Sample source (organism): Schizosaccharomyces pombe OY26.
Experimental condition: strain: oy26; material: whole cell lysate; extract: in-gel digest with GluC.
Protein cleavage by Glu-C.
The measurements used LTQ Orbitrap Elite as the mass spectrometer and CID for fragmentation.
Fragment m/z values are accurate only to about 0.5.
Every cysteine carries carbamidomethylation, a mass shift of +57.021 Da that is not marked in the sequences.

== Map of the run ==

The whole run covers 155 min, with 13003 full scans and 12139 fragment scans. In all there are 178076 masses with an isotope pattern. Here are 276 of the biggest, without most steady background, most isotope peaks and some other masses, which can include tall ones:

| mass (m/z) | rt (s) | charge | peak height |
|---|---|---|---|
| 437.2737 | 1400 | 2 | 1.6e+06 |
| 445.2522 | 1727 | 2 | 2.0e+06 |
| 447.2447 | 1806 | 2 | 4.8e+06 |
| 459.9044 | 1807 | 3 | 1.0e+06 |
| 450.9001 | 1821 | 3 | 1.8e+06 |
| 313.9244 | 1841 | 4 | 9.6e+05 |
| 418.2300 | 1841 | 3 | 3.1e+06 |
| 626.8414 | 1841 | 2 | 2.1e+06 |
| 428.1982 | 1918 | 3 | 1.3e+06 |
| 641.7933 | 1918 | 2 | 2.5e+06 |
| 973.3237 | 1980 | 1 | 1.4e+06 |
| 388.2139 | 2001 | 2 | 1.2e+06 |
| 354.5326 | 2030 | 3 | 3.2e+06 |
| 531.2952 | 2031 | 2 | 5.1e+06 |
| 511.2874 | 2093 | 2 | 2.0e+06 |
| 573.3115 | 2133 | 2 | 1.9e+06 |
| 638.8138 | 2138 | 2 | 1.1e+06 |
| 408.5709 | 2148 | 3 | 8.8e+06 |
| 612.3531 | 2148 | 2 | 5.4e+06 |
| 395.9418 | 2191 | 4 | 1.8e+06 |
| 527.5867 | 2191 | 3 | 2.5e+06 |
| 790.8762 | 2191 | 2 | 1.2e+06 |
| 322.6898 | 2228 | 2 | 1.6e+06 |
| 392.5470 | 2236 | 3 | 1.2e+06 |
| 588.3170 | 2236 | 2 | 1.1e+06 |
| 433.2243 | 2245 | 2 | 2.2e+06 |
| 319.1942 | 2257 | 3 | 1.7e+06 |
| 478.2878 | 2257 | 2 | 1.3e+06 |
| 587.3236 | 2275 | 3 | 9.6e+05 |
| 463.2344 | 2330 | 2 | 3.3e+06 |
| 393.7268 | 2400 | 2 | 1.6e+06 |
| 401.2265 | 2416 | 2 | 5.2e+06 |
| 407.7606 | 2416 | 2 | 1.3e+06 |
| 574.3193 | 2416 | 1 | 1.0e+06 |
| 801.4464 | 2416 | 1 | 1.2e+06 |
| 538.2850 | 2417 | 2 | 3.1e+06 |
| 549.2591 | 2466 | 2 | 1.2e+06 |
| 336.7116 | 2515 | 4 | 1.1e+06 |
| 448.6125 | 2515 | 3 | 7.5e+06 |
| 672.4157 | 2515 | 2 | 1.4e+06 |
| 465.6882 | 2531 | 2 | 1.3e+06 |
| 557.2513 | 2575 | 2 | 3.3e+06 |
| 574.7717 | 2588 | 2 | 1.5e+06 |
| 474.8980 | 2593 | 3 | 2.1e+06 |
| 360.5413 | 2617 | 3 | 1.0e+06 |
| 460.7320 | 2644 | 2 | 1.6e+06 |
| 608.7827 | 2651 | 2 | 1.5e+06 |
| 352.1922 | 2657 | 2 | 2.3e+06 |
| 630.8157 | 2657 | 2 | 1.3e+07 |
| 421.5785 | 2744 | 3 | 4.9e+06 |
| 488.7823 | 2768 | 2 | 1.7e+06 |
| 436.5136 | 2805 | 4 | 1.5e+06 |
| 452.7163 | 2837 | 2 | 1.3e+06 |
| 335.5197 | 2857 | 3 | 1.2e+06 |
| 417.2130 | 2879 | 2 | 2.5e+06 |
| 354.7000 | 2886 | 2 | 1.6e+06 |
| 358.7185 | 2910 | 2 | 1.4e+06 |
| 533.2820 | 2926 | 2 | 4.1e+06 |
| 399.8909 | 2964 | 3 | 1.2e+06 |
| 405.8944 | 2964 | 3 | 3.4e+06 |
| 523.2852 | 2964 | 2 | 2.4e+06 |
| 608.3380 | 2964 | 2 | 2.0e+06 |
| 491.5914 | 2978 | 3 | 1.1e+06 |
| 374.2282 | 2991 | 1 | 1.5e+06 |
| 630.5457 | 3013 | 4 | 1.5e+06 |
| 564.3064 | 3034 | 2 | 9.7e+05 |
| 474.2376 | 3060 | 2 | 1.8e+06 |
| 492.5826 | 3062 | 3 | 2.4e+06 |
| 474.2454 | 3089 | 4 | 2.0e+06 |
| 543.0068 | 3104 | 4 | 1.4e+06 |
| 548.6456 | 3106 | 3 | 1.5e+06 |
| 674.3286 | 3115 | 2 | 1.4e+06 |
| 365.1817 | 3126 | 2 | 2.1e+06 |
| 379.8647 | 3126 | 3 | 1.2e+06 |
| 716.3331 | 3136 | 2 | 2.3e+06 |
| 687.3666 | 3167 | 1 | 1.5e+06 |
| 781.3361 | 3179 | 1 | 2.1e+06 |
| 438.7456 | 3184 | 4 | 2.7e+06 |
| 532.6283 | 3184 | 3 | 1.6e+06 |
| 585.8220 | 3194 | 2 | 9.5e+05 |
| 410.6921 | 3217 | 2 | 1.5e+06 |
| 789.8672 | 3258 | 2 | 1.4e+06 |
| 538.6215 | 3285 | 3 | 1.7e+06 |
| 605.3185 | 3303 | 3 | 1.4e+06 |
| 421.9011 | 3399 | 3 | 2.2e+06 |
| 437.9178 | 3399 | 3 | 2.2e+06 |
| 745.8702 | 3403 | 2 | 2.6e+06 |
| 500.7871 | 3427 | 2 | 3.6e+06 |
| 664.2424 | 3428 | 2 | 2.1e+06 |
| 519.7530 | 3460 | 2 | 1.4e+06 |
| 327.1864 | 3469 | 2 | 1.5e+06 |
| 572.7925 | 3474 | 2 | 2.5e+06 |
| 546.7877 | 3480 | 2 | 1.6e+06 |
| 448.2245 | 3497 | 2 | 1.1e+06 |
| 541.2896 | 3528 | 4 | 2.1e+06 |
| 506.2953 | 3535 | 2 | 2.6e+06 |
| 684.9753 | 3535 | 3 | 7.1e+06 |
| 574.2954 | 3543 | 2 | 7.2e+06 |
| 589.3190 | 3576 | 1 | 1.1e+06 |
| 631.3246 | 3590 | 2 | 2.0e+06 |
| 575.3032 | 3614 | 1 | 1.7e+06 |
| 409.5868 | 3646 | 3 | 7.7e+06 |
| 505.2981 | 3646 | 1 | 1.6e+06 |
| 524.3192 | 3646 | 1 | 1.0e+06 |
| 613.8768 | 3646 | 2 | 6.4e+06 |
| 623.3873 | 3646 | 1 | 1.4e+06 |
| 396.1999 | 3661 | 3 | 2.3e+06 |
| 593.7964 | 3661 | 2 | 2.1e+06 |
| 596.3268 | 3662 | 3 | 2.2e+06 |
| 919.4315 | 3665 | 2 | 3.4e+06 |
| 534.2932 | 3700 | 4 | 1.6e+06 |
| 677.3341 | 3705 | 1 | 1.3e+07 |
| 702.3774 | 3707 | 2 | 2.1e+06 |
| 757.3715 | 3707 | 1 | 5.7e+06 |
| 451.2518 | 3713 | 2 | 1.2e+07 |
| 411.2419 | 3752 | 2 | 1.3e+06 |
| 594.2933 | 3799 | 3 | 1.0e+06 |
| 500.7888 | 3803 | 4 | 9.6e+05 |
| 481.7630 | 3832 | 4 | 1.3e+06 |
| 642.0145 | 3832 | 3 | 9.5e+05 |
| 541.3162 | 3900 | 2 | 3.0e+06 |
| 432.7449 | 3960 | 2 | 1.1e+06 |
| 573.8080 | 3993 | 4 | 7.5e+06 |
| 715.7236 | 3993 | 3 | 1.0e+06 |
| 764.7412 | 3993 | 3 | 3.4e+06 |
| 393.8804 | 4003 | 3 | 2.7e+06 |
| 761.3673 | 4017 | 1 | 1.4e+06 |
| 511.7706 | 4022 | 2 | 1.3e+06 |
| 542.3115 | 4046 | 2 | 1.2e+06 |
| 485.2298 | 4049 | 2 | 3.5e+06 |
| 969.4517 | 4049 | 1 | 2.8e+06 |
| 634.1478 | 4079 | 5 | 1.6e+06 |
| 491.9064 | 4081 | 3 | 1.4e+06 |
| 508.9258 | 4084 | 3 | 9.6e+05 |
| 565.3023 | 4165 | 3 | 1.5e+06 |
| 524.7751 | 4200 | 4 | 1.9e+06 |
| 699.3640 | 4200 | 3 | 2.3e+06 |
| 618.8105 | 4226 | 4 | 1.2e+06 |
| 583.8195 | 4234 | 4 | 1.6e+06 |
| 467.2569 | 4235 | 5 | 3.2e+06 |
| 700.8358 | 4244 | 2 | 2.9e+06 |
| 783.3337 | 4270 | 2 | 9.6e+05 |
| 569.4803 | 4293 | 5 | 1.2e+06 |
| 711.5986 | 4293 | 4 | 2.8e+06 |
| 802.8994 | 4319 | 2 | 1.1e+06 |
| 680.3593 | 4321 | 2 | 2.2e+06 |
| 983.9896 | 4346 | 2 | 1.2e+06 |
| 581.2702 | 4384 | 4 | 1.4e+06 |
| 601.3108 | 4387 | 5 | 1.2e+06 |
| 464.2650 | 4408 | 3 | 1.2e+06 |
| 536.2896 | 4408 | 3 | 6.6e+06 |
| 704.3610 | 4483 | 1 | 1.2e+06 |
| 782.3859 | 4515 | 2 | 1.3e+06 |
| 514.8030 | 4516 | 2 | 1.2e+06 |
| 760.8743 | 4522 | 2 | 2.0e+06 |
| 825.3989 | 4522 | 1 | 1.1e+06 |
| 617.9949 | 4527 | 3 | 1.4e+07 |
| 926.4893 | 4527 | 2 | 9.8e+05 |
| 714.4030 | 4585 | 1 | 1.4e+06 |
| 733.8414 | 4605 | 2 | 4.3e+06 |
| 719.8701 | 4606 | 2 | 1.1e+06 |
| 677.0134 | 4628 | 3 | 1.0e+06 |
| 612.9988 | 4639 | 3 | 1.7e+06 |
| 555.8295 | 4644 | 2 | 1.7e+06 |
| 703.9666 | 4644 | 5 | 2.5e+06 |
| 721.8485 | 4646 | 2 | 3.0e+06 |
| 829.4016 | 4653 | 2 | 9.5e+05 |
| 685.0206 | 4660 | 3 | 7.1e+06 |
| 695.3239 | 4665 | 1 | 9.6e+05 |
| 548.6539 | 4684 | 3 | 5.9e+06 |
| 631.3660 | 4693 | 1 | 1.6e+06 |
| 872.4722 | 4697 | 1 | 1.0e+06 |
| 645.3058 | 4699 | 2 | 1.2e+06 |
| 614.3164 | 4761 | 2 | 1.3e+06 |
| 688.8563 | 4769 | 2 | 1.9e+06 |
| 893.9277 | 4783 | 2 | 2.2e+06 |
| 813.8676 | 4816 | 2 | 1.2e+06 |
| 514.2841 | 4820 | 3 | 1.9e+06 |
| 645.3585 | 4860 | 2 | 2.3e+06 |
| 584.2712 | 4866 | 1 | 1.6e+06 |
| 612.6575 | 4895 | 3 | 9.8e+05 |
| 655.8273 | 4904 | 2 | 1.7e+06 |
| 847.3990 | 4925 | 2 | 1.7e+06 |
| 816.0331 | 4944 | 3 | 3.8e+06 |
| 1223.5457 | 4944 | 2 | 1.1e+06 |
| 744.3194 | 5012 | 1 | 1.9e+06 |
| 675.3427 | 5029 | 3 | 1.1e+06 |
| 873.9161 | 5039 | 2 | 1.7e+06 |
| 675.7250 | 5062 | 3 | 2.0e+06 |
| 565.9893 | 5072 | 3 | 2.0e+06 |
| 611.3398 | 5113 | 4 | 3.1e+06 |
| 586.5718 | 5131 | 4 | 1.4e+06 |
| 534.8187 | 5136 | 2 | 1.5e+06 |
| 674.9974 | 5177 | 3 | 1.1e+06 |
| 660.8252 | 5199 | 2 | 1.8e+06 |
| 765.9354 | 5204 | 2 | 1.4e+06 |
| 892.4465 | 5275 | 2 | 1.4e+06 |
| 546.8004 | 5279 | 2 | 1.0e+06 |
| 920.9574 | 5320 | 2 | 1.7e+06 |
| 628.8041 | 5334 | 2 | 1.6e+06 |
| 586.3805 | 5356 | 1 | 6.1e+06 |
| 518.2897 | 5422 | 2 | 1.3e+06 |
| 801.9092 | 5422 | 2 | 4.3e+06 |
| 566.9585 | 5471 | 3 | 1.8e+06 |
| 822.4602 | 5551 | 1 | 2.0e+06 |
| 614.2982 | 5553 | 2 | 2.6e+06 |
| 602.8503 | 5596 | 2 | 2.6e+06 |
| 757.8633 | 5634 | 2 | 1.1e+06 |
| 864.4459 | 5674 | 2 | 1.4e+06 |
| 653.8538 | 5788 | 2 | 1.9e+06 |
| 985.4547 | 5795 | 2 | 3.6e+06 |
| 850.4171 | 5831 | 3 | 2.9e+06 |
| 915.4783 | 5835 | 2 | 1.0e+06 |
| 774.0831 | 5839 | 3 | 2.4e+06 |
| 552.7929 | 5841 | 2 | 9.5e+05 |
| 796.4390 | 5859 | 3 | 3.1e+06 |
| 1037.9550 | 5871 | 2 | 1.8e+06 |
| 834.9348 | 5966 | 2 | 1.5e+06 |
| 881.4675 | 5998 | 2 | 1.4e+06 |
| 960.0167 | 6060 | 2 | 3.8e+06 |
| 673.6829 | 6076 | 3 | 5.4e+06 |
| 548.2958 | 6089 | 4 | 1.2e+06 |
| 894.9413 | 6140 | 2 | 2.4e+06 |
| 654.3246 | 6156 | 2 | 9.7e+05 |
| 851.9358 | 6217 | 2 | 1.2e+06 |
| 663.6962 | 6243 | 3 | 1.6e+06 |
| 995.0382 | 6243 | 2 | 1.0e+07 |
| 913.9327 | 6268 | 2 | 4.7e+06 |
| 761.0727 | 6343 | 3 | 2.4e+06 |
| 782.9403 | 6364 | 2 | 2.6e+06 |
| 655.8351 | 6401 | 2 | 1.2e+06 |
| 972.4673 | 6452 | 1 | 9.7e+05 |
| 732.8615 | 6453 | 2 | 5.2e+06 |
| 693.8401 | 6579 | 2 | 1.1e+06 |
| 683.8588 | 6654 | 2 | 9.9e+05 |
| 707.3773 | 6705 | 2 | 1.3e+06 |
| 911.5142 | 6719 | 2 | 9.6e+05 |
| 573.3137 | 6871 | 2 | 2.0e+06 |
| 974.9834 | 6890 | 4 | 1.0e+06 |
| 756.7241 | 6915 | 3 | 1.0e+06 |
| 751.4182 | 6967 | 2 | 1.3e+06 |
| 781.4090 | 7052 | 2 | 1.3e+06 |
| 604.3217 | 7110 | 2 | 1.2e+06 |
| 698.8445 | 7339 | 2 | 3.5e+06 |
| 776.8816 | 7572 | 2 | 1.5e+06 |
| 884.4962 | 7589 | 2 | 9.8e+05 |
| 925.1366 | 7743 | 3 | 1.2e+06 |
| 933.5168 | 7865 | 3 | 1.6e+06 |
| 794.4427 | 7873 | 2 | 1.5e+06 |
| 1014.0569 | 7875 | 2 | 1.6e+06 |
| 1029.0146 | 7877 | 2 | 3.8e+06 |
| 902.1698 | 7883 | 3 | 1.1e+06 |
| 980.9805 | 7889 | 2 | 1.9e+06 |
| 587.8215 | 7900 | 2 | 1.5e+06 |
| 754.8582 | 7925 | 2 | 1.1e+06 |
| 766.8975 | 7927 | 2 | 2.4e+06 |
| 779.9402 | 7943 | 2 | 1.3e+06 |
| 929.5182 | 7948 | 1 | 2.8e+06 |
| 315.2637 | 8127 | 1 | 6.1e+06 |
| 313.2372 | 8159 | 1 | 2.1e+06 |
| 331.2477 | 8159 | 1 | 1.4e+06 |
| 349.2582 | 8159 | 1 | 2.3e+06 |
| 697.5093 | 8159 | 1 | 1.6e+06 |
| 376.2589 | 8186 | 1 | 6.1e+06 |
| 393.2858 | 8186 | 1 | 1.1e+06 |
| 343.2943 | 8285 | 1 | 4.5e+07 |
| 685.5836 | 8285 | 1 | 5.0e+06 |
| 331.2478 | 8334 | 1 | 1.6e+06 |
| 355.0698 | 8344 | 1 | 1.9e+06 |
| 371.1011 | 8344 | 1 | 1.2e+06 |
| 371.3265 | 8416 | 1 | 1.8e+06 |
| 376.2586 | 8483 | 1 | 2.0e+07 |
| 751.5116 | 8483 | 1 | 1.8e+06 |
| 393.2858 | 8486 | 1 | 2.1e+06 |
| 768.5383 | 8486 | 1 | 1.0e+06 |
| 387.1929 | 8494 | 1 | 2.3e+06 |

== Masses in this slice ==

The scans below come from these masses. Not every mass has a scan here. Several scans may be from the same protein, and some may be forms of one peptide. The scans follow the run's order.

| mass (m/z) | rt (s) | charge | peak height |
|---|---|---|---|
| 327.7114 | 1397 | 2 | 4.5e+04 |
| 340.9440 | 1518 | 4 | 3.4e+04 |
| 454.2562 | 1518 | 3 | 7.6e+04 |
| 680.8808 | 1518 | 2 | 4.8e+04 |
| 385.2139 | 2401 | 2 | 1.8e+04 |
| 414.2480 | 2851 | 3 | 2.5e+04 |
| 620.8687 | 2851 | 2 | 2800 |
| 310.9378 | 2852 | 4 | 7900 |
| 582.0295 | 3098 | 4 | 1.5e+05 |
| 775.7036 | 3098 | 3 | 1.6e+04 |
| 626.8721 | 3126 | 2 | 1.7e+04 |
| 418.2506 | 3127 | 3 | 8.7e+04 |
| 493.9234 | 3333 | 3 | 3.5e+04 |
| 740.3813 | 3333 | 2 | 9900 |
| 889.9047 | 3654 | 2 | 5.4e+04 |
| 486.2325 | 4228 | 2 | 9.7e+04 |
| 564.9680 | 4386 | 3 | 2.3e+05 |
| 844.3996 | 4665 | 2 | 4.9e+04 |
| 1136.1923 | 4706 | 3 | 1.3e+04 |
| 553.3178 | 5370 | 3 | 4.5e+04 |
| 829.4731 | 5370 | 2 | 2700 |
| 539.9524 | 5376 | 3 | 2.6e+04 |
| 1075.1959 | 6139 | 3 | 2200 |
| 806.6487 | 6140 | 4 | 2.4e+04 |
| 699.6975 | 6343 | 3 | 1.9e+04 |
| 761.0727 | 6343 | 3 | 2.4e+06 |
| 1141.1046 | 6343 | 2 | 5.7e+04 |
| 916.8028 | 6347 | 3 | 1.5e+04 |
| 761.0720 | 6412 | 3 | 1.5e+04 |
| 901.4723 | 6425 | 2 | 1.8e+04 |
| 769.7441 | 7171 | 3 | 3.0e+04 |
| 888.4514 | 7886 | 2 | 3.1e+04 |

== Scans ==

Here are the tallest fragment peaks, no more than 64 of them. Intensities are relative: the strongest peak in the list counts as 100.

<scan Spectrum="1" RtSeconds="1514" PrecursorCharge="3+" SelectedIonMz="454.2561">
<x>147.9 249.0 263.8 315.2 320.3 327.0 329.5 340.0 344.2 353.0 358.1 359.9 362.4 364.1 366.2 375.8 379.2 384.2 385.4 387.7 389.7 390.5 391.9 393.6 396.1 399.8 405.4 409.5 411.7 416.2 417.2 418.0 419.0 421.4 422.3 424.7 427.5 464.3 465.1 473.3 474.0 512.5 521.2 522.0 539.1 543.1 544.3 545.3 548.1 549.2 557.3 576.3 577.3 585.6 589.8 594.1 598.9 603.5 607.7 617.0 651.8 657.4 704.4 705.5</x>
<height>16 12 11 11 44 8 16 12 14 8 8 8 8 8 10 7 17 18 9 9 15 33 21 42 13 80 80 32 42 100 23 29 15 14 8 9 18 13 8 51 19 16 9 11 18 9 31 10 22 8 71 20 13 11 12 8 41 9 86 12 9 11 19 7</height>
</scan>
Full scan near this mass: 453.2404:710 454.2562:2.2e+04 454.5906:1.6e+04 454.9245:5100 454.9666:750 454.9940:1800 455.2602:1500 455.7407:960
Interpreted peaks: 147.9 -> y1 | 249.0 -> y2 | 320.3 -> y3 or b6-H2O++ | 329.5 -> b6++ | 353.0 -> y6++ | 393.6 -> b7++ | 405.4 -> b11+++ | 409.5 -> y7++ | 416.2 -> b4 | 417.2 -> b4 isotope | 473.3 -> y8++ | 521.2 -> b9++ | 544.3 -> b5 | 545.3 -> b5 isotope | 557.3 -> b10++ | 576.3 -> y5 | 607.7 -> b11++ | 657.4 -> b6 | 704.4 -> y6 | 705.5 -> y6 isotope
Peptide matches:
1) RSGDKLKKQATE [high, 99%]
From: Reticulon-like protein 1 (rtn1, P53694)

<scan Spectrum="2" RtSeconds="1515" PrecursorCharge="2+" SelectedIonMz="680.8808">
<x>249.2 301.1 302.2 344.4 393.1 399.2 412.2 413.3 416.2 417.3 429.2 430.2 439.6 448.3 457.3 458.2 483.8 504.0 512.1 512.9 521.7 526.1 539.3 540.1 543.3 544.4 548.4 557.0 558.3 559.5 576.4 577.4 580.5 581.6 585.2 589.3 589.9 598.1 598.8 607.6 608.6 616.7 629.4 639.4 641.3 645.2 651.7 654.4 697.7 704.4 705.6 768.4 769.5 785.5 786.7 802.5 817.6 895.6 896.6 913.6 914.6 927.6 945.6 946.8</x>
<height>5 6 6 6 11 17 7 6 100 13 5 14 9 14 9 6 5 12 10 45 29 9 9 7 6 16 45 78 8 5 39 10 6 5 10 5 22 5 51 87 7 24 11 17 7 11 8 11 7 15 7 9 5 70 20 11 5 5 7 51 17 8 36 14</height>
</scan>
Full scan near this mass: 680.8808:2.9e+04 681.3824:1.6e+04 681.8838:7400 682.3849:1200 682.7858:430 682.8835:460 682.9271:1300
Same neutral mass as scan 1, in a different charge state and at about the same time. Recurring here: that scan's b4, b5, b10++, b11++, y2, y5 and y6.
Interpreted peaks: 249.2 -> y2 | 301.1 -> b3 | 302.2 -> y3-H2O | 399.2 -> b4-NH3 | 416.2 -> b4 | 417.3 -> b4 isotope | 430.2 -> y4-H2O | 448.3 -> y4 | 457.3 -> b8++ | 544.4 -> b5 | 557.0 -> b10++ | 558.3 -> y5-H2O | 576.4 -> y5 | 577.4 -> y5 isotope | 607.6 -> b11++ | 629.4 -> a6 | 639.4 -> b6-H2O | 704.4 -> y6 | 705.6 -> y6 isotope | 768.4 -> b7-NH3 | 769.5 -> b7-NH3 isotope | 785.5 -> b7 | 817.6 -> y7 | 895.6 -> b8-H2O | 896.6 -> b8-NH3 | 913.6 -> b8 | 914.6 -> b8 isotope | 927.6 -> y8-H2O | 945.6 -> y8 | 946.8 -> y8 isotope
Peptide matches:
1) RSGDKLKKQATE [high, 99%]
From: Reticulon-like protein 1 (rtn1, P53694)

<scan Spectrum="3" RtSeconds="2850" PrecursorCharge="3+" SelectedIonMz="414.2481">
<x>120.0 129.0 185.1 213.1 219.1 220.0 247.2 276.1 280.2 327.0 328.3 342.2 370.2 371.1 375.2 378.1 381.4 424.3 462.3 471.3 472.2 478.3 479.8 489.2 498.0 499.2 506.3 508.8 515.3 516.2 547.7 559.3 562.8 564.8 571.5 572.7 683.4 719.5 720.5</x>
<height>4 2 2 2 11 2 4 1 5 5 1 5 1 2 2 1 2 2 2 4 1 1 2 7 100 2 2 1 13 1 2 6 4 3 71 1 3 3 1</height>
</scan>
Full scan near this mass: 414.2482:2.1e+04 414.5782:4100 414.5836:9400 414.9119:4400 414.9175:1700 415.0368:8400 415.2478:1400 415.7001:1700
Interpreted peaks: 120.0 -> imm. F | 219.1 -> a2 | 247.2 -> b2 | 424.3 -> y7++ | 498.0 -> y8++ | 571.5 -> y9++ | 719.5 -> y6 | 720.5 -> y6 isotope
Peptide matches:
1) VFFKIKKTTE [high, 99%]
From: Ubiquitin-like protein pmt3/smt3 (pmt3, O13351)

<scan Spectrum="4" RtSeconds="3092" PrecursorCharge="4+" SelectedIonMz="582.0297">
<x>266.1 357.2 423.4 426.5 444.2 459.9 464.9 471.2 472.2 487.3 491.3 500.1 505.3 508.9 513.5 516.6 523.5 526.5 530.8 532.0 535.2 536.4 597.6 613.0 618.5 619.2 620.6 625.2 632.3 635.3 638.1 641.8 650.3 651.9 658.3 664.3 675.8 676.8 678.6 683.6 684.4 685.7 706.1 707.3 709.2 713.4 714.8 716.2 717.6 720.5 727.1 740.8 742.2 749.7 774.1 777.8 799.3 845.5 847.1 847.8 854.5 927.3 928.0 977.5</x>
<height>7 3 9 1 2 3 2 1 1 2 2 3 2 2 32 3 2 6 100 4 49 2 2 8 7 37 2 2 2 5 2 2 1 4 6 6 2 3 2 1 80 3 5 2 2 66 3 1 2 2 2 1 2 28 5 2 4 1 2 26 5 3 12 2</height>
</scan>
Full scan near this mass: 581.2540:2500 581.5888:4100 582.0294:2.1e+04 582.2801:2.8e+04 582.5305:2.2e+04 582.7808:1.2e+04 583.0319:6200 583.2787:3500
Interpreted peaks: 423.4 -> y7++ | 513.5 -> b11-H2O++ | 613.0 -> y18-H2O+++ or y18-NH3+++ | 619.2 -> b13++ | 641.8 -> y12++ | 684.4 -> y20+++ | 706.1 -> y14++ | 713.4 -> y21+++ | 749.7 -> y15++ | 847.8 -> y17++
Peptide matches:
1) TSSPVCPVSGAHGGADKKCPALE [high, 99%]
From: Reticulon-like protein 1 (rtn1, P53694)

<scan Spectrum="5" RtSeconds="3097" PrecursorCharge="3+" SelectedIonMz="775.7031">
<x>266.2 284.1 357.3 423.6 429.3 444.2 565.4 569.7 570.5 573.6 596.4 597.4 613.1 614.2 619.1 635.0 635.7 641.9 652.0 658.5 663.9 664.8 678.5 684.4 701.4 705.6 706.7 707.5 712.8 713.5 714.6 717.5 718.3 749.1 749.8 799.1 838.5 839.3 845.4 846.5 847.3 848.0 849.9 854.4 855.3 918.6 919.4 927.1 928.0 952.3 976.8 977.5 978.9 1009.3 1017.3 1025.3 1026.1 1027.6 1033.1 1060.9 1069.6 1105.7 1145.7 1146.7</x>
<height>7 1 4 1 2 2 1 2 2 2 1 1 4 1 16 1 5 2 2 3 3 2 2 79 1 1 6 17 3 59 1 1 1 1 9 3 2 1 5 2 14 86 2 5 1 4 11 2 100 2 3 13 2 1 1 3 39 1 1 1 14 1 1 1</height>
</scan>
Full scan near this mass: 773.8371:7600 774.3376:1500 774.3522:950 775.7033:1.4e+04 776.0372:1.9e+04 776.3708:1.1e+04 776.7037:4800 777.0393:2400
The same neutral mass as scan 4, at another charge and at about the same time. The peaks in common include that scan's y12++, y15++, y20+++ and y21+++.
Interpreted peaks: 619.1 -> b13++ or y18+++ | 641.9 -> y12++ | 684.4 -> y20+++ | 707.5 -> y21-NH3+++ or y21-H2O+++ | 713.5 -> y21+++ | 749.8 -> y15++ | 799.1 -> y16++ | 838.5 -> y17-H2O++ | 845.4 -> y7 | 846.5 -> y7 isotope | 847.3 -> y17++ | 918.6 -> y18-H2O++ | 919.4 -> y18-NH3++
Peptide matches:
1) TSSPVCPVSGAHGGADKKCPALE [fairly high, 90%]
From: Reticulon-like protein 1 (rtn1, P53694)

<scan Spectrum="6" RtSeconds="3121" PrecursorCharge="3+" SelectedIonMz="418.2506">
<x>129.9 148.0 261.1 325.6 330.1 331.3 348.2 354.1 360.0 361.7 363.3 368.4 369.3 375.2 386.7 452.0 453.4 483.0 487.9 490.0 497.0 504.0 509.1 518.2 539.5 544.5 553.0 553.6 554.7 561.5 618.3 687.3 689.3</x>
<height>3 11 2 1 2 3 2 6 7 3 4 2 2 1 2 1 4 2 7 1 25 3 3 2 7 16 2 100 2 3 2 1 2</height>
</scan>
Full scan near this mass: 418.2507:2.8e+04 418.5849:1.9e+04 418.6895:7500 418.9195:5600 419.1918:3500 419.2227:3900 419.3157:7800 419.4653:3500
Interpreted peaks: 148.0 -> y1 | 368.4 -> b6++ | 453.4 -> b8++ | 487.9 -> b9-H2O++ | 497.0 -> b9++ | 544.5 -> b10-H2O++ | 553.6 -> b10++
Peptide matches:
1) RSIKHLVASLE [fairly high, 90%]
From: Reticulon-like protein 1 (rtn1, P53694)

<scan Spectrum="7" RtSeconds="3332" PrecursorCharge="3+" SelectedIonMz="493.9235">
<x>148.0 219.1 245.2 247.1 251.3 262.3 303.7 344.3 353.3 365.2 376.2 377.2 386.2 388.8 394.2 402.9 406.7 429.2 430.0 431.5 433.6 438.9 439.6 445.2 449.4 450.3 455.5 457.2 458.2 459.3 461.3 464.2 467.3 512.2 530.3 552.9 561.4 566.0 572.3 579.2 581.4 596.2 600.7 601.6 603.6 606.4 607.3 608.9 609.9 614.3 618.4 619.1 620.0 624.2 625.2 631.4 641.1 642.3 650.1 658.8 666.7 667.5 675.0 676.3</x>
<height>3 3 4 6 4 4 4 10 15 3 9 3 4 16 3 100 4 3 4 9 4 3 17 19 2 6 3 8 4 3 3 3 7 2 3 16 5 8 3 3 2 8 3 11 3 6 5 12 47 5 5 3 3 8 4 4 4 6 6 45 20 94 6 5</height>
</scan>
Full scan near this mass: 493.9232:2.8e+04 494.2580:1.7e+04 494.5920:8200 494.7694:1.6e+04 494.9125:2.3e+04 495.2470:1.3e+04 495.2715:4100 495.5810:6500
Interpreted peaks: 148.0 -> y1 | 344.3 -> b6-H2O++ | 353.3 -> b6++ | 365.2 -> b3 | 376.2 -> y3 | 377.2 -> y3 isotope | 402.9 -> b7++ | 431.5 -> b8++ | 445.2 -> b12+++ | 552.9 -> b10++ | 606.4 -> b5 | 609.9 -> b11++ | 666.7 -> b12++ | 676.3 -> y6
Peptide matches:
1) HINLKVVGQDNNE [high, 99%]
From: Ubiquitin-like protein pmt3/smt3 (pmt3, O13351)

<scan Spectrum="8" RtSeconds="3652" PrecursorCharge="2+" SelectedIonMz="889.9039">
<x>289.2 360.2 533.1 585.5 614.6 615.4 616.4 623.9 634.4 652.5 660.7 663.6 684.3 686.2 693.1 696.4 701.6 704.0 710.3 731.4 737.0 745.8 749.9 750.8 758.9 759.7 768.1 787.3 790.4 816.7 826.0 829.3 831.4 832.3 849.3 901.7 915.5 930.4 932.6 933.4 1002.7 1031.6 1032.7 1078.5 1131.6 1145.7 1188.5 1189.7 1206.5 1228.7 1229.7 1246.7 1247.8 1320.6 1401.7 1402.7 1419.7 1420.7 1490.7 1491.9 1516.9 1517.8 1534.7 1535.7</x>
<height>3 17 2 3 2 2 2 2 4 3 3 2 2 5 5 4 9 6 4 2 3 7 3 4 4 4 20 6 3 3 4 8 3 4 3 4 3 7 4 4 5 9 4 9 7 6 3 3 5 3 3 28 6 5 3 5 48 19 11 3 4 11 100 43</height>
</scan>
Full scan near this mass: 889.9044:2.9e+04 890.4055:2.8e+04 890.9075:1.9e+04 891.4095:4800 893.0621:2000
Interpreted peaks: 289.2 -> b3 | 360.2 -> y3 | 533.1 -> b5 | 634.4 -> b6 | 684.3 -> y6-NH3 | 701.6 -> b13-H2O++ or y6 | 731.4 -> b7-NH3 | 768.1 -> b14++ | 826.0 -> y14++ | 829.3 -> y7 | 831.4 -> b8-H2O | 832.3 -> b8-NH3 | 849.3 -> b8 | 930.4 -> y8 | 932.6 -> b9-H2O | 933.4 -> b9-NH3 | 1031.6 -> y9 | 1032.7 -> y9 isotope | 1078.5 -> b10 | 1145.7 -> y10 | 1188.5 -> b11-H2O | 1206.5 -> b11 | 1228.7 -> y11-H2O | 1246.7 -> y11 | 1247.8 -> y11 isotope | 1320.6 -> b12 | 1401.7 -> b13-H2O | 1402.7 -> b13-NH3 | 1419.7 -> b13 | 1420.7 -> b13 isotope | 1490.7 -> y13 | 1491.9 -> y13 isotope | 1517.8 -> b14-NH3 | 1534.7 -> b14 | 1535.7 -> b14 isotope
Peptide matches:
1) AGCPFTNTTKQNVDPE [high, 99%]
From: Reticulon-like protein 1 (rtn1, P53694)

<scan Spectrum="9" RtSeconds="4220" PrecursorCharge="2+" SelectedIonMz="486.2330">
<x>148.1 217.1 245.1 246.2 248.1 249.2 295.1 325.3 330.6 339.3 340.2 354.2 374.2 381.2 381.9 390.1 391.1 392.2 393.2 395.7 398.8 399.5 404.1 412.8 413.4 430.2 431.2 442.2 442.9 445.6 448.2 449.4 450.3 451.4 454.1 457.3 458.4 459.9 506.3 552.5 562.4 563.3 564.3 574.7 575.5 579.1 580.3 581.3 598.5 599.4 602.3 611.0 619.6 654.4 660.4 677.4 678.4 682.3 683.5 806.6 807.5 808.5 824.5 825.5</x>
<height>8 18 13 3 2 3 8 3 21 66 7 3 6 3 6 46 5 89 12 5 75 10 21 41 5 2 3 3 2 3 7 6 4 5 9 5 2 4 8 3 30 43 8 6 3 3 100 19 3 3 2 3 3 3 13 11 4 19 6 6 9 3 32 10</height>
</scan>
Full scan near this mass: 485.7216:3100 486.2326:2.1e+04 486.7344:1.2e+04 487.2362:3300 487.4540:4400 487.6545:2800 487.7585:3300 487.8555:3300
Interpreted peaks: 148.1 -> y1 | 248.1 -> b2-H2O | 249.2 -> b2-NH3 | 295.1 -> y2 | 325.3 -> a3 | 339.3 -> b6++ | 374.2 -> y3-H2O | 392.2 -> y3 | 393.2 -> y3 isotope | 412.8 -> b7++ | 448.2 -> b4-H2O | 506.3 -> y4 | 562.4 -> b5-H2O | 563.3 -> b5-NH3 | 564.3 -> b5-NH3 isotope | 580.3 -> b5 | 581.3 -> b5 isotope | 602.3 -> y5-NH3 | 660.4 -> b6-NH3 | 677.4 -> b6 | 678.4 -> b6 isotope | 807.5 -> b7-NH3 | 808.5 -> b7-NH3 isotope | 824.5 -> b7
Peptide matches:
1) QHSLNPFE [high, 99%]
From: Reticulon-like protein 1 (rtn1, P53694)

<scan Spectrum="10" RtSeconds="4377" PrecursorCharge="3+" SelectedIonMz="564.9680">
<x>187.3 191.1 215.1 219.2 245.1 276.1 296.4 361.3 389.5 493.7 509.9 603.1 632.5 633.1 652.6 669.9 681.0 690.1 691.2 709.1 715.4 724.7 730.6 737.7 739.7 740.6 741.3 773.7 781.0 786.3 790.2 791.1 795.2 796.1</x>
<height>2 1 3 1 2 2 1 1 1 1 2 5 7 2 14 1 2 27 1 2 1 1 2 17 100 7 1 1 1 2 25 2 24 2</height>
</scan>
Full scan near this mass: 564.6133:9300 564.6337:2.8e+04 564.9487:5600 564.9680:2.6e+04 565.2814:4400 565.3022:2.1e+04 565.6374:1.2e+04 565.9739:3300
Interpreted peaks: none made
Peptide matches: unidentified

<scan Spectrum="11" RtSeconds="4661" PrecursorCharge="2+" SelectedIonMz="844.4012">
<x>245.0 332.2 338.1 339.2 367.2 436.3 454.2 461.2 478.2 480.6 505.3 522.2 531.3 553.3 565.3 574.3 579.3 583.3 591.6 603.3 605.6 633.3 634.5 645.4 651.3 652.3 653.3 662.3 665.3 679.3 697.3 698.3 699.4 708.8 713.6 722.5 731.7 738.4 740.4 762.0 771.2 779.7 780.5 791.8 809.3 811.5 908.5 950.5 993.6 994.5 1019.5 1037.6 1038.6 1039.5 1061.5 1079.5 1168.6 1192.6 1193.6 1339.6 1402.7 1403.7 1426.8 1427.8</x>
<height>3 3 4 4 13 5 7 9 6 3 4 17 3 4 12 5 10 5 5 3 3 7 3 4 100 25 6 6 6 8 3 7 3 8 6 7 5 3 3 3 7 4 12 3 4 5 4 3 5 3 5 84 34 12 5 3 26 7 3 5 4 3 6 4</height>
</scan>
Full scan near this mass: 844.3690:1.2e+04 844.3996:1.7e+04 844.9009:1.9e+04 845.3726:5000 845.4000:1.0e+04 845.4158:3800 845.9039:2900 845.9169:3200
Interpreted peaks: 245.0 -> y2 | 332.2 -> y3 | 461.2 -> y4-H2O | 574.3 -> y5-H2O | 633.3 -> b5-H2O | 651.3 -> b5 | 652.3 -> b5 isotope | 679.3 -> b11++ | 738.4 -> b6 | 950.5 -> y8 | 1019.5 -> y9-H2O | 1037.6 -> y9 | 1038.6 -> y9 isotope | 1079.5 -> b9-NH3 | 1192.6 -> b10-NH3 | 1193.6 -> b10-NH3 isotope | 1339.6 -> b11-NH3 | 1402.7 -> y12 | 1403.7 -> y12 isotope | 1426.8 -> b12-NH3 | 1427.8 -> b12-NH3 isotope
Peptide matches:
1) (ac)-SRSYDSRTTIFSPE [high, 99%]
From: Probable proteasome subunit alpha type-3 (SPAC13C5.01c, Q09682)

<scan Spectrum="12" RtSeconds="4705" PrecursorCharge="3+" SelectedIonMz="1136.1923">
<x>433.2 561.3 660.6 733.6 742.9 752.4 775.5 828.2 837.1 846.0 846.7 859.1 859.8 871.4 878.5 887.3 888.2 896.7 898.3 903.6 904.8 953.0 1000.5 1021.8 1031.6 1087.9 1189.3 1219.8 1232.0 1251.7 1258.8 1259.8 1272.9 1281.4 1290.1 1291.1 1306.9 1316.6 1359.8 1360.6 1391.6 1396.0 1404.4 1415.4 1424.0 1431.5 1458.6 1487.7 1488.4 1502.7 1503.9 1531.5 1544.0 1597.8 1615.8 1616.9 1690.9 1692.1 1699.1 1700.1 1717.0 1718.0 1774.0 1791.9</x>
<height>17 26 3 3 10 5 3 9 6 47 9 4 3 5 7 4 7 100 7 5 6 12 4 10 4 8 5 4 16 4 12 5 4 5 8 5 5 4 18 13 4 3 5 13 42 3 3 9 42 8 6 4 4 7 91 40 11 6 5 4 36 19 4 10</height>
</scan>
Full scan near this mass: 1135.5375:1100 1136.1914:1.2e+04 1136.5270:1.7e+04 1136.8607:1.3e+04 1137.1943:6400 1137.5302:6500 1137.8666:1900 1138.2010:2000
Interpreted peaks: 433.2 -> y4 | 561.3 -> y5 | 742.9 -> b15-H2O++ | 775.5 -> y7 | 837.1 -> y16-H2O++ | 846.0 -> y16++ | 859.1 -> b17++ | 896.7 -> y17++ | 903.6 -> y8 | 953.0 -> y18++ | 1031.6 -> y9 | 1189.3 -> y23++ | 1290.1 -> y25++ | 1391.6 -> y13 | 1424.0 -> b28++ | 1487.7 -> b29++ | 1502.7 -> b15 | 1503.9 -> b15 isotope | 1531.5 -> y30++ | 1597.8 -> b16-H2O | 1615.8 -> b16 | 1616.9 -> b16 isotope | 1690.9 -> y16 | 1717.0 -> b17 | 1718.0 -> b17 isotope | 1774.0 -> y17-H2O | 1791.9 -> y17
Peptide matches:
1) (ac)-SESPSANISDADKSAITPTTGDTSQQDVKPSTE [fairly high, 90%]
From: Ubiquitin-like protein pmt3/smt3 (pmt3, O13351)

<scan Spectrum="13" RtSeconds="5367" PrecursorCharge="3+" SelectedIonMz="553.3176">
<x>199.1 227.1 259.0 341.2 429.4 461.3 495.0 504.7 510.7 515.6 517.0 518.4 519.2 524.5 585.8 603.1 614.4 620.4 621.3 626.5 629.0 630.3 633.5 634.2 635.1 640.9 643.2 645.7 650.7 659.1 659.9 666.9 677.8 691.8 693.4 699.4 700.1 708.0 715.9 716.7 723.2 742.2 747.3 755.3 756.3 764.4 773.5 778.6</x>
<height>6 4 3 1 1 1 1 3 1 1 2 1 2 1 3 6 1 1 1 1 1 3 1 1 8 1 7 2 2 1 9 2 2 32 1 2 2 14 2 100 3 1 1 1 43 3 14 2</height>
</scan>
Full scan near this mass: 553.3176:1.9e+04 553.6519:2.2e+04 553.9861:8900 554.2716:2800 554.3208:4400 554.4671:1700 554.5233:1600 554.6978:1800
Interpreted peaks: 199.1 -> a2 | 227.1 -> b2 | 259.0 -> y2-H2O | 603.1 -> y9++ | 635.1 -> b10++ | 691.8 -> b11++ | 716.7 -> y11++ | 756.3 -> b12++ | 773.5 -> y6
Peptide matches:
1) LLNIRQFQRVIEE [high, 99%]
From: Coatomer subunit beta (sec26, Q9UUF7)

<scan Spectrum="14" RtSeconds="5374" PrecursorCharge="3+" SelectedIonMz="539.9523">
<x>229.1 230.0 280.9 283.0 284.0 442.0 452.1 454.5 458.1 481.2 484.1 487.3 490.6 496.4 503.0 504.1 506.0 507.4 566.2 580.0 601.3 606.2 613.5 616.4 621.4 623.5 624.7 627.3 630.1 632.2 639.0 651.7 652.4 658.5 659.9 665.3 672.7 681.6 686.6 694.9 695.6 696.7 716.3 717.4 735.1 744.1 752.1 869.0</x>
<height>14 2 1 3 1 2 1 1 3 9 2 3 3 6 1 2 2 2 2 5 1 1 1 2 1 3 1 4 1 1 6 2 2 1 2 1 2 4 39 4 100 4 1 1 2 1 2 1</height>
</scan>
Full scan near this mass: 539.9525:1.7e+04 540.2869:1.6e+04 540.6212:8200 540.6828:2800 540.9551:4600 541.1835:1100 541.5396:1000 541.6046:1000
Interpreted peaks: 229.1 -> y2 | 580.0 -> b9++ | 623.5 -> b10++ | 686.6 -> b12-H2O++ | 695.6 -> b12++
Peptide matches:
1) PSVHKWFYISGSPL [high, 99%]
From: Inorganic pyrophosphatase (ppa1, P19117)

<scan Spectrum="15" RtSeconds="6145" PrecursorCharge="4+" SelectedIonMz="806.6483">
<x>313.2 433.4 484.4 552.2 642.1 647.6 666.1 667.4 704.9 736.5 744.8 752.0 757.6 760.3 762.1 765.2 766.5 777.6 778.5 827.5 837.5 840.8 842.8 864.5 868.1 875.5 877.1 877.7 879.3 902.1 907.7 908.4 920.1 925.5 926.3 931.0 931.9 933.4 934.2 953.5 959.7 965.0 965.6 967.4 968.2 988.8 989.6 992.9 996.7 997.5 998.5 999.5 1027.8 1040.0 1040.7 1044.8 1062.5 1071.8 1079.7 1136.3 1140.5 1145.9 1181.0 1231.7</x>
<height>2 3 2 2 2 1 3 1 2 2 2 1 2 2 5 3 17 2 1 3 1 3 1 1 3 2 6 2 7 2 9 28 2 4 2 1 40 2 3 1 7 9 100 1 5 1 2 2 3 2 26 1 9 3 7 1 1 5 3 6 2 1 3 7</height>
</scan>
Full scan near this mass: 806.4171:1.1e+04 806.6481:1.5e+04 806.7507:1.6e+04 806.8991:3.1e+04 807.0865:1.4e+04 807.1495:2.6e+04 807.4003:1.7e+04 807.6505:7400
Interpreted peaks: 313.2 -> b4-H2O | 433.4 -> y4 | 840.8 -> y25+++ | 868.1 -> y16++ | 875.5 -> b10 | 907.7 -> y8 | 931.9 -> y28+++ | 965.6 -> y29+++ | 968.2 -> y18++ | 996.7 -> y19++ | 998.5 -> y30+++ | 1079.7 -> y10
Peptide matches:
1) SGSVTASDVAAAKSGAEDLVNTLTAHTVHPSTE [high, 99%]
From: Reticulon-like protein 1 (rtn1, P53694)

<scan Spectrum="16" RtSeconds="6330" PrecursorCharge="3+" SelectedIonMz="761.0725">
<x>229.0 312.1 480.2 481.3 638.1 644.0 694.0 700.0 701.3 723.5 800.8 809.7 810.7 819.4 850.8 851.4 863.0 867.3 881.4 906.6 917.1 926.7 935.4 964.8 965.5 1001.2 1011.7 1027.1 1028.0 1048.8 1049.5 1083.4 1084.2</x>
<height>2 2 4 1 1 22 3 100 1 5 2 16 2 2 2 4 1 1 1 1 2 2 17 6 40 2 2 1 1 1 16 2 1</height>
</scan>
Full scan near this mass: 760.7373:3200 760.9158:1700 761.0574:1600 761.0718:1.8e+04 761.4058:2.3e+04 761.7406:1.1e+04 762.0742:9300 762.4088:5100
Interpreted peaks: 229.0 -> y2 | 644.0 -> y17+++ | 700.0 -> b13++ or y19+++ | 723.5 -> y20+++ | 809.7 -> y14++ | 965.5 -> y17++ | 1049.5 -> y19++
Peptide matches:
1) LAPAPVDPSVHKWFYISGSPL [fairly high, 90%]
From: Inorganic pyrophosphatase (ppa1, P19117)

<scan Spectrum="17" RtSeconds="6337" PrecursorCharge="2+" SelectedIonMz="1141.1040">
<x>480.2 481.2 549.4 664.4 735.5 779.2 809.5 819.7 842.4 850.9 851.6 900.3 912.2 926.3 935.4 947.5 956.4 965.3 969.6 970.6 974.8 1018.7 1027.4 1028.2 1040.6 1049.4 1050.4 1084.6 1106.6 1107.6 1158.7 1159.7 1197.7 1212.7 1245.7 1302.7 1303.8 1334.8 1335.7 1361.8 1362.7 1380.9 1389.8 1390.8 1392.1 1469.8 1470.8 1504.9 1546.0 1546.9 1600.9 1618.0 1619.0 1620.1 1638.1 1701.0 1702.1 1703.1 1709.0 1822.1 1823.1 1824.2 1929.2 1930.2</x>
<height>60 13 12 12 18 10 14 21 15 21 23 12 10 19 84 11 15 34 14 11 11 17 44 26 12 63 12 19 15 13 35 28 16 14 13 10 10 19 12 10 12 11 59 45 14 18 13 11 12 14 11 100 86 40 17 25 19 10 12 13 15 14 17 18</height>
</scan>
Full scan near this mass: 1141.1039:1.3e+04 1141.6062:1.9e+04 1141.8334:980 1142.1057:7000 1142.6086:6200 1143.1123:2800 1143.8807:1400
The same neutral mass as scan 16, at another charge and at about the same time. The peaks in common include that scan's y14++, y17++ and y19++.
Interpreted peaks: 549.4 -> b6 | 664.4 -> b7 | 809.5 -> y14++ | 947.5 -> b10 | 965.3 -> y17++ | 1027.4 -> b19++ | 1049.4 -> y19++ | 1084.6 -> b11 | 1197.7 -> y10 | 1212.7 -> b12 | 1334.8 -> y11 | 1335.7 -> y11 isotope | 1380.9 -> b13-H2O | 1546.0 -> b14 | 1546.9 -> b14 isotope | 1600.9 -> y14-NH3 | 1618.0 -> y14 | 1619.0 -> y14 isotope | 1709.0 -> b15 | 1822.1 -> b16 | 1823.1 -> b16 isotope | 1929.2 -> y17 | 1930.2 -> y17 isotope
Peptide matches:
1) LAPAPVDPSVHKWFYISGSPL [high, 99%]
From: Inorganic pyrophosphatase (ppa1, P19117)

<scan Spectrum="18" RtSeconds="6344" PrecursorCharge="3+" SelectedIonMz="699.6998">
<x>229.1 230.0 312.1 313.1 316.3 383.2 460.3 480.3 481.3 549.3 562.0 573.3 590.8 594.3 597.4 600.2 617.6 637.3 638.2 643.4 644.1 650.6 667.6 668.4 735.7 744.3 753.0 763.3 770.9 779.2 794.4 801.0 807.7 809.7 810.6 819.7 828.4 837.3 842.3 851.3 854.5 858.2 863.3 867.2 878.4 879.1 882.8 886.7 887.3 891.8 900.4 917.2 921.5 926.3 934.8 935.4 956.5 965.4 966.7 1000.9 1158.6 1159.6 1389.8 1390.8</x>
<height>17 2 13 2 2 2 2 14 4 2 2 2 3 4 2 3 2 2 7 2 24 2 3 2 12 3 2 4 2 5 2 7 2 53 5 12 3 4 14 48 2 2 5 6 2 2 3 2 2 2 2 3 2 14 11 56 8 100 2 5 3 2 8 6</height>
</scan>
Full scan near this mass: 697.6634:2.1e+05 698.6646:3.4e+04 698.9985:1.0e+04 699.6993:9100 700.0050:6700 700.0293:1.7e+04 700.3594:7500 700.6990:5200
Compared with scan 17, this peptide measures about 184.12 Da lighter. The two peak together, so the shorter may have broken off the longer in the ion source. The peaks in common include scan 17's y14++ and y17++. Moved by the same mass, divided by the ion's charge: that scan's b7 to 480.3 (b5 here), b10 to 763.3 (b8 here), b11 to 900.4 (b9 here), b19++ to 935.4 (b17++ here).
Interpreted peaks: 229.1 -> y2 | 460.3 -> y5 | 480.3 -> b5 | 481.3 -> b5 isotope | 644.1 -> y17+++ | 763.3 -> b8 | 809.7 -> y14++ | 819.7 -> b14++ | 867.2 -> y15++ | 900.4 -> b9 | 926.3 -> b17-H2O++ or b17-NH3++ | 935.4 -> b17++ | 965.4 -> y17++
Peptide matches:
1) PAPVDPSVHKWFYISGSPL [high, 99%]
From: Inorganic pyrophosphatase (ppa1, P19117)

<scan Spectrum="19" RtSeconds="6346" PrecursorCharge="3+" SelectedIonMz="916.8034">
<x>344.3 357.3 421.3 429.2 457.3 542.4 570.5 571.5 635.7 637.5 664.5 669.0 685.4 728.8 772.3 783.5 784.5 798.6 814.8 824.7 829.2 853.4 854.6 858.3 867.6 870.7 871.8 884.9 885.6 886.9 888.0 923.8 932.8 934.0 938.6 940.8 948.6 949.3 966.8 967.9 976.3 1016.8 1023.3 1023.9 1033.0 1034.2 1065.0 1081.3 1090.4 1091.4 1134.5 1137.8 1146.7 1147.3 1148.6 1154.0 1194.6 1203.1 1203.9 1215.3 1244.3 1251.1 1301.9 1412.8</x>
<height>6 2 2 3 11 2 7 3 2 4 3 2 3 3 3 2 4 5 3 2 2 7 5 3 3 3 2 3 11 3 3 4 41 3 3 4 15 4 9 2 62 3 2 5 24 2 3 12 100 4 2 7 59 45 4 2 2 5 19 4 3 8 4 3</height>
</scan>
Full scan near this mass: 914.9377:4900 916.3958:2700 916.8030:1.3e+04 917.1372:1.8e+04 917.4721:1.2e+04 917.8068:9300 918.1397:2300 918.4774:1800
Interpreted peaks: 344.3 -> b3 | 457.3 -> b4 | 570.5 -> b5 | 571.5 -> b5 isotope | 685.4 -> b6 | 798.6 -> b7 | 867.6 -> b8-H2O | 885.6 -> b8 | 932.8 -> y18++ | 938.6 -> b9-H2O | 948.6 -> b18++ | 976.3 -> y19++ | 1033.0 -> y20++ | 1081.3 -> y21-H2O++ | 1090.4 -> y21++ | 1146.7 -> y22++ | 1215.3 -> b23++
Peptide matches:
1) DDLLIDISAPASTSRKVLPDGTYATE [fairly high, 90%]
From: Coatomer subunit beta (sec26, Q9UUF7)

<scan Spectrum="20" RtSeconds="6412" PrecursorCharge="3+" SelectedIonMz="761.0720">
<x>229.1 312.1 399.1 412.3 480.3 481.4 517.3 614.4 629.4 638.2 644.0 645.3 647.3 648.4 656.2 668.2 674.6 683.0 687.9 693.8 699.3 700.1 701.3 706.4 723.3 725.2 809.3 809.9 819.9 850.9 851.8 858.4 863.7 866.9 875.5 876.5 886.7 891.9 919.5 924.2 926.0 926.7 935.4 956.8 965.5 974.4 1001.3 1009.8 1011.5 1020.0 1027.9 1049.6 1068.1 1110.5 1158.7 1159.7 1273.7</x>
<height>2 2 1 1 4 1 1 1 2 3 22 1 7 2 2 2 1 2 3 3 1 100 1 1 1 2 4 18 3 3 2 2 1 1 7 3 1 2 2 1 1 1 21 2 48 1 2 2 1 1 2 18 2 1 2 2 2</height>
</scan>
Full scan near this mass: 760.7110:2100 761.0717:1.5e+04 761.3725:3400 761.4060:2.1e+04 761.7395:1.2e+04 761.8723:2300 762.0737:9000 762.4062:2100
The same precursor as scan 16. Recurring here: scan 16's y2, y14++, y17++ and y17+++.
Interpreted peaks: 229.1 -> y2 | 644.0 -> y17+++ | 656.2 -> b18+++ | 700.1 -> b13++ | 809.9 -> y14++ | 965.5 -> y17++
Peptide matches:
1) LAPAPVDPSVHKWFYISGSPL [fairly high, 90%]
From: Inorganic pyrophosphatase (ppa1, P19117)

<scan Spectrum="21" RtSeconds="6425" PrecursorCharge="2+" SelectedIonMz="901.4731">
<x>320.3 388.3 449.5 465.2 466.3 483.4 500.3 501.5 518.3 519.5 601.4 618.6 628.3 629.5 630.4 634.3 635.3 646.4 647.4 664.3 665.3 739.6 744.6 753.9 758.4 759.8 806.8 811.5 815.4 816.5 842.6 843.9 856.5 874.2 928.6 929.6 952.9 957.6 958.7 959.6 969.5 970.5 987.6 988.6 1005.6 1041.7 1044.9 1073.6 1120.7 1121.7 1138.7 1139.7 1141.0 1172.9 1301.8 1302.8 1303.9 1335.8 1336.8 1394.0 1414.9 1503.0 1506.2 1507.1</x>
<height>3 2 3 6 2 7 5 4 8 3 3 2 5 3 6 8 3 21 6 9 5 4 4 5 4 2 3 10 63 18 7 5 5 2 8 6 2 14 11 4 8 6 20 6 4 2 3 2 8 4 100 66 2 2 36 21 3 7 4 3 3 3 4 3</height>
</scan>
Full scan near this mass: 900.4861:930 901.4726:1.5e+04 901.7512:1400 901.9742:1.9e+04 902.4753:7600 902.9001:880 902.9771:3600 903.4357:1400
Interpreted peaks: none made
Peptide matches: unidentified

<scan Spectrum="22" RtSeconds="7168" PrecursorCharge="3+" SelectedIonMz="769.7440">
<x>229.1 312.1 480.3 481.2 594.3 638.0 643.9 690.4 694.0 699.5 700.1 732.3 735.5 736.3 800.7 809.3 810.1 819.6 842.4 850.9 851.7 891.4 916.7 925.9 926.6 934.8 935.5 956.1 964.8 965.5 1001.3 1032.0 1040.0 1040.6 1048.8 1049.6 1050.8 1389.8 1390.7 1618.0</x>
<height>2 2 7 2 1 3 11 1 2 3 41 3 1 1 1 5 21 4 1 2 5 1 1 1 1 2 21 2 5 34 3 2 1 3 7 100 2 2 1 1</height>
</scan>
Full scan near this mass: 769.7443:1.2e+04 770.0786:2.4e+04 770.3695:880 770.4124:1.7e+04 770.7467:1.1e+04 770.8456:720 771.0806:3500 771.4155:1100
Interpreted peaks: 229.1 -> y2 | 643.9 -> y17+++ | 690.4 -> b7 | 700.1 -> y19+++ | 809.3 -> y14++
Peptide matches:
1) (+26)-LAPAPVDPSVHKWFYISGSPL [low, 40%]
2) other [low, 60%]
From: Inorganic pyrophosphatase (ppa1, P19117), if the peptide is right

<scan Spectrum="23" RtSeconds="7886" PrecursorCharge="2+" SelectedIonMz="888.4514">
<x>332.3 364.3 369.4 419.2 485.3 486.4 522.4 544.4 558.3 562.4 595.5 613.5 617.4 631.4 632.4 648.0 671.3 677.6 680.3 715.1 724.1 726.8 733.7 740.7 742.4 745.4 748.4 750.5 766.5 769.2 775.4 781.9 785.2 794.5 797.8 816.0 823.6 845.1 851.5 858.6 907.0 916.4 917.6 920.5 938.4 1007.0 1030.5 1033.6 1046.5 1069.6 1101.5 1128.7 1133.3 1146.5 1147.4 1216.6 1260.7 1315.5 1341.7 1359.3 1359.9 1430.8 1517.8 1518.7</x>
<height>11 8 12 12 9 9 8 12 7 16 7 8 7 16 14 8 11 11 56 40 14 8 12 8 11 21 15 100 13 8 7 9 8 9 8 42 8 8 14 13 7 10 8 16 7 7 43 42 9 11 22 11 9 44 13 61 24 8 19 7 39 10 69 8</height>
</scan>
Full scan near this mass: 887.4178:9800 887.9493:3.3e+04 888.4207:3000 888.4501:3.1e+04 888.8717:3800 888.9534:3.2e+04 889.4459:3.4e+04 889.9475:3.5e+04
Interpreted peaks: none made
Peptide matches: no peptide assigned

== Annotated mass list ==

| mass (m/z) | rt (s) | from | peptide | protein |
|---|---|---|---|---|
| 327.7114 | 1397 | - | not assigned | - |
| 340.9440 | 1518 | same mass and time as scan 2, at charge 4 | RSGDKLKKQATE | rtn1 |
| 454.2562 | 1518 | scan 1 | RSGDKLKKQATE | rtn1 |
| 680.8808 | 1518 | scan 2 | RSGDKLKKQATE | rtn1 |
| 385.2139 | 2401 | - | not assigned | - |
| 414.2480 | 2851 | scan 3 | VFFKIKKTTE | pmt3 |
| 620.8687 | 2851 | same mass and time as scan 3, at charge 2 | VFFKIKKTTE | pmt3 |
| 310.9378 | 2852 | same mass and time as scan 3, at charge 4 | VFFKIKKTTE | pmt3 |
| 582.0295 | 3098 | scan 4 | TSSPVCPVSGAHGGADKKCPALE | rtn1 |
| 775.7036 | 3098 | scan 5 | TSSPVCPVSGAHGGADKKCPALE | rtn1 |
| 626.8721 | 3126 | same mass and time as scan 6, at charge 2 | RSIKHLVASLE | rtn1 |
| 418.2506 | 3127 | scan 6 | RSIKHLVASLE | rtn1 |
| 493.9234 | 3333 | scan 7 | HINLKVVGQDNNE | pmt3 |
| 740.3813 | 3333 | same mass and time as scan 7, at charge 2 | HINLKVVGQDNNE | pmt3 |
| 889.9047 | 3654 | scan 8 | AGCPFTNTTKQNVDPE | rtn1 |
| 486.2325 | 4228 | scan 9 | QHSLNPFE | rtn1 |
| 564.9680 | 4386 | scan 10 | not assigned | - |
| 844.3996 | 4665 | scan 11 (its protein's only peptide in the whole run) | (ac)-SRSYDSRTTIFSPE | SPAC13C5.01c (rests on one peptide) |
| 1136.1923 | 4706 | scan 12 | (ac)-SESPSANISDADKSAITPTTGDTSQQDVKPSTE | pmt3 |
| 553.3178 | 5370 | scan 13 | LLNIRQFQRVIEE | sec26 |
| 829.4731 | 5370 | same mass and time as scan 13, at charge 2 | LLNIRQFQRVIEE | sec26 |
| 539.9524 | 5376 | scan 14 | PSVHKWFYISGSPL | ppa1 |
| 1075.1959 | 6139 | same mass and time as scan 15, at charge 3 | SGSVTASDVAAAKSGAEDLVNTLTAHTVHPSTE | rtn1 |
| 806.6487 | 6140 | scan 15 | SGSVTASDVAAAKSGAEDLVNTLTAHTVHPSTE | rtn1 |
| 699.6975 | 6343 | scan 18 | PAPVDPSVHKWFYISGSPL | ppa1 |
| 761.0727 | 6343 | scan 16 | LAPAPVDPSVHKWFYISGSPL | ppa1 |
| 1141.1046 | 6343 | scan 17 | LAPAPVDPSVHKWFYISGSPL | ppa1 |
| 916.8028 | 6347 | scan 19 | DDLLIDISAPASTSRKVLPDGTYATE | sec26 |
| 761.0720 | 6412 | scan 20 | LAPAPVDPSVHKWFYISGSPL | ppa1 |
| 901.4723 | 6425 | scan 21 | not assigned | - |
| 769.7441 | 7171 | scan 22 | (+26)-LAPAPVDPSVHKWFYISGSPL (only a guess) | ppa1, if the peptide is right |
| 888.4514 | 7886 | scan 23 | not assigned | - |

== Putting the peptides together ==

- Scans 1, 2, 4, 5, 6, 8, 9 and 15: 6 peptides of Reticulon-like protein 1 (rtn1, P53694). These scans cover residues 4-44, 84-122 and 278-300 of its 308 residues.
- Scans 3, 7 and 12: 3 peptides of Ubiquitin-like protein pmt3/smt3 (pmt3, O13351). These scans cover residues 2-57 of its 117 residues.
- Scans 13 and 19: 2 peptides of Coatomer subunit beta (sec26, Q9UUF7). These scans cover residues 497-522 and 674-686 of its 940 residues.
- Scans 14, 16, 17, 18 and 20: 3 peptides of Inorganic pyrophosphatase (ppa1, P19117). These scans cover residues 269-289 of its 289 residues. Scan 22 may belong here too.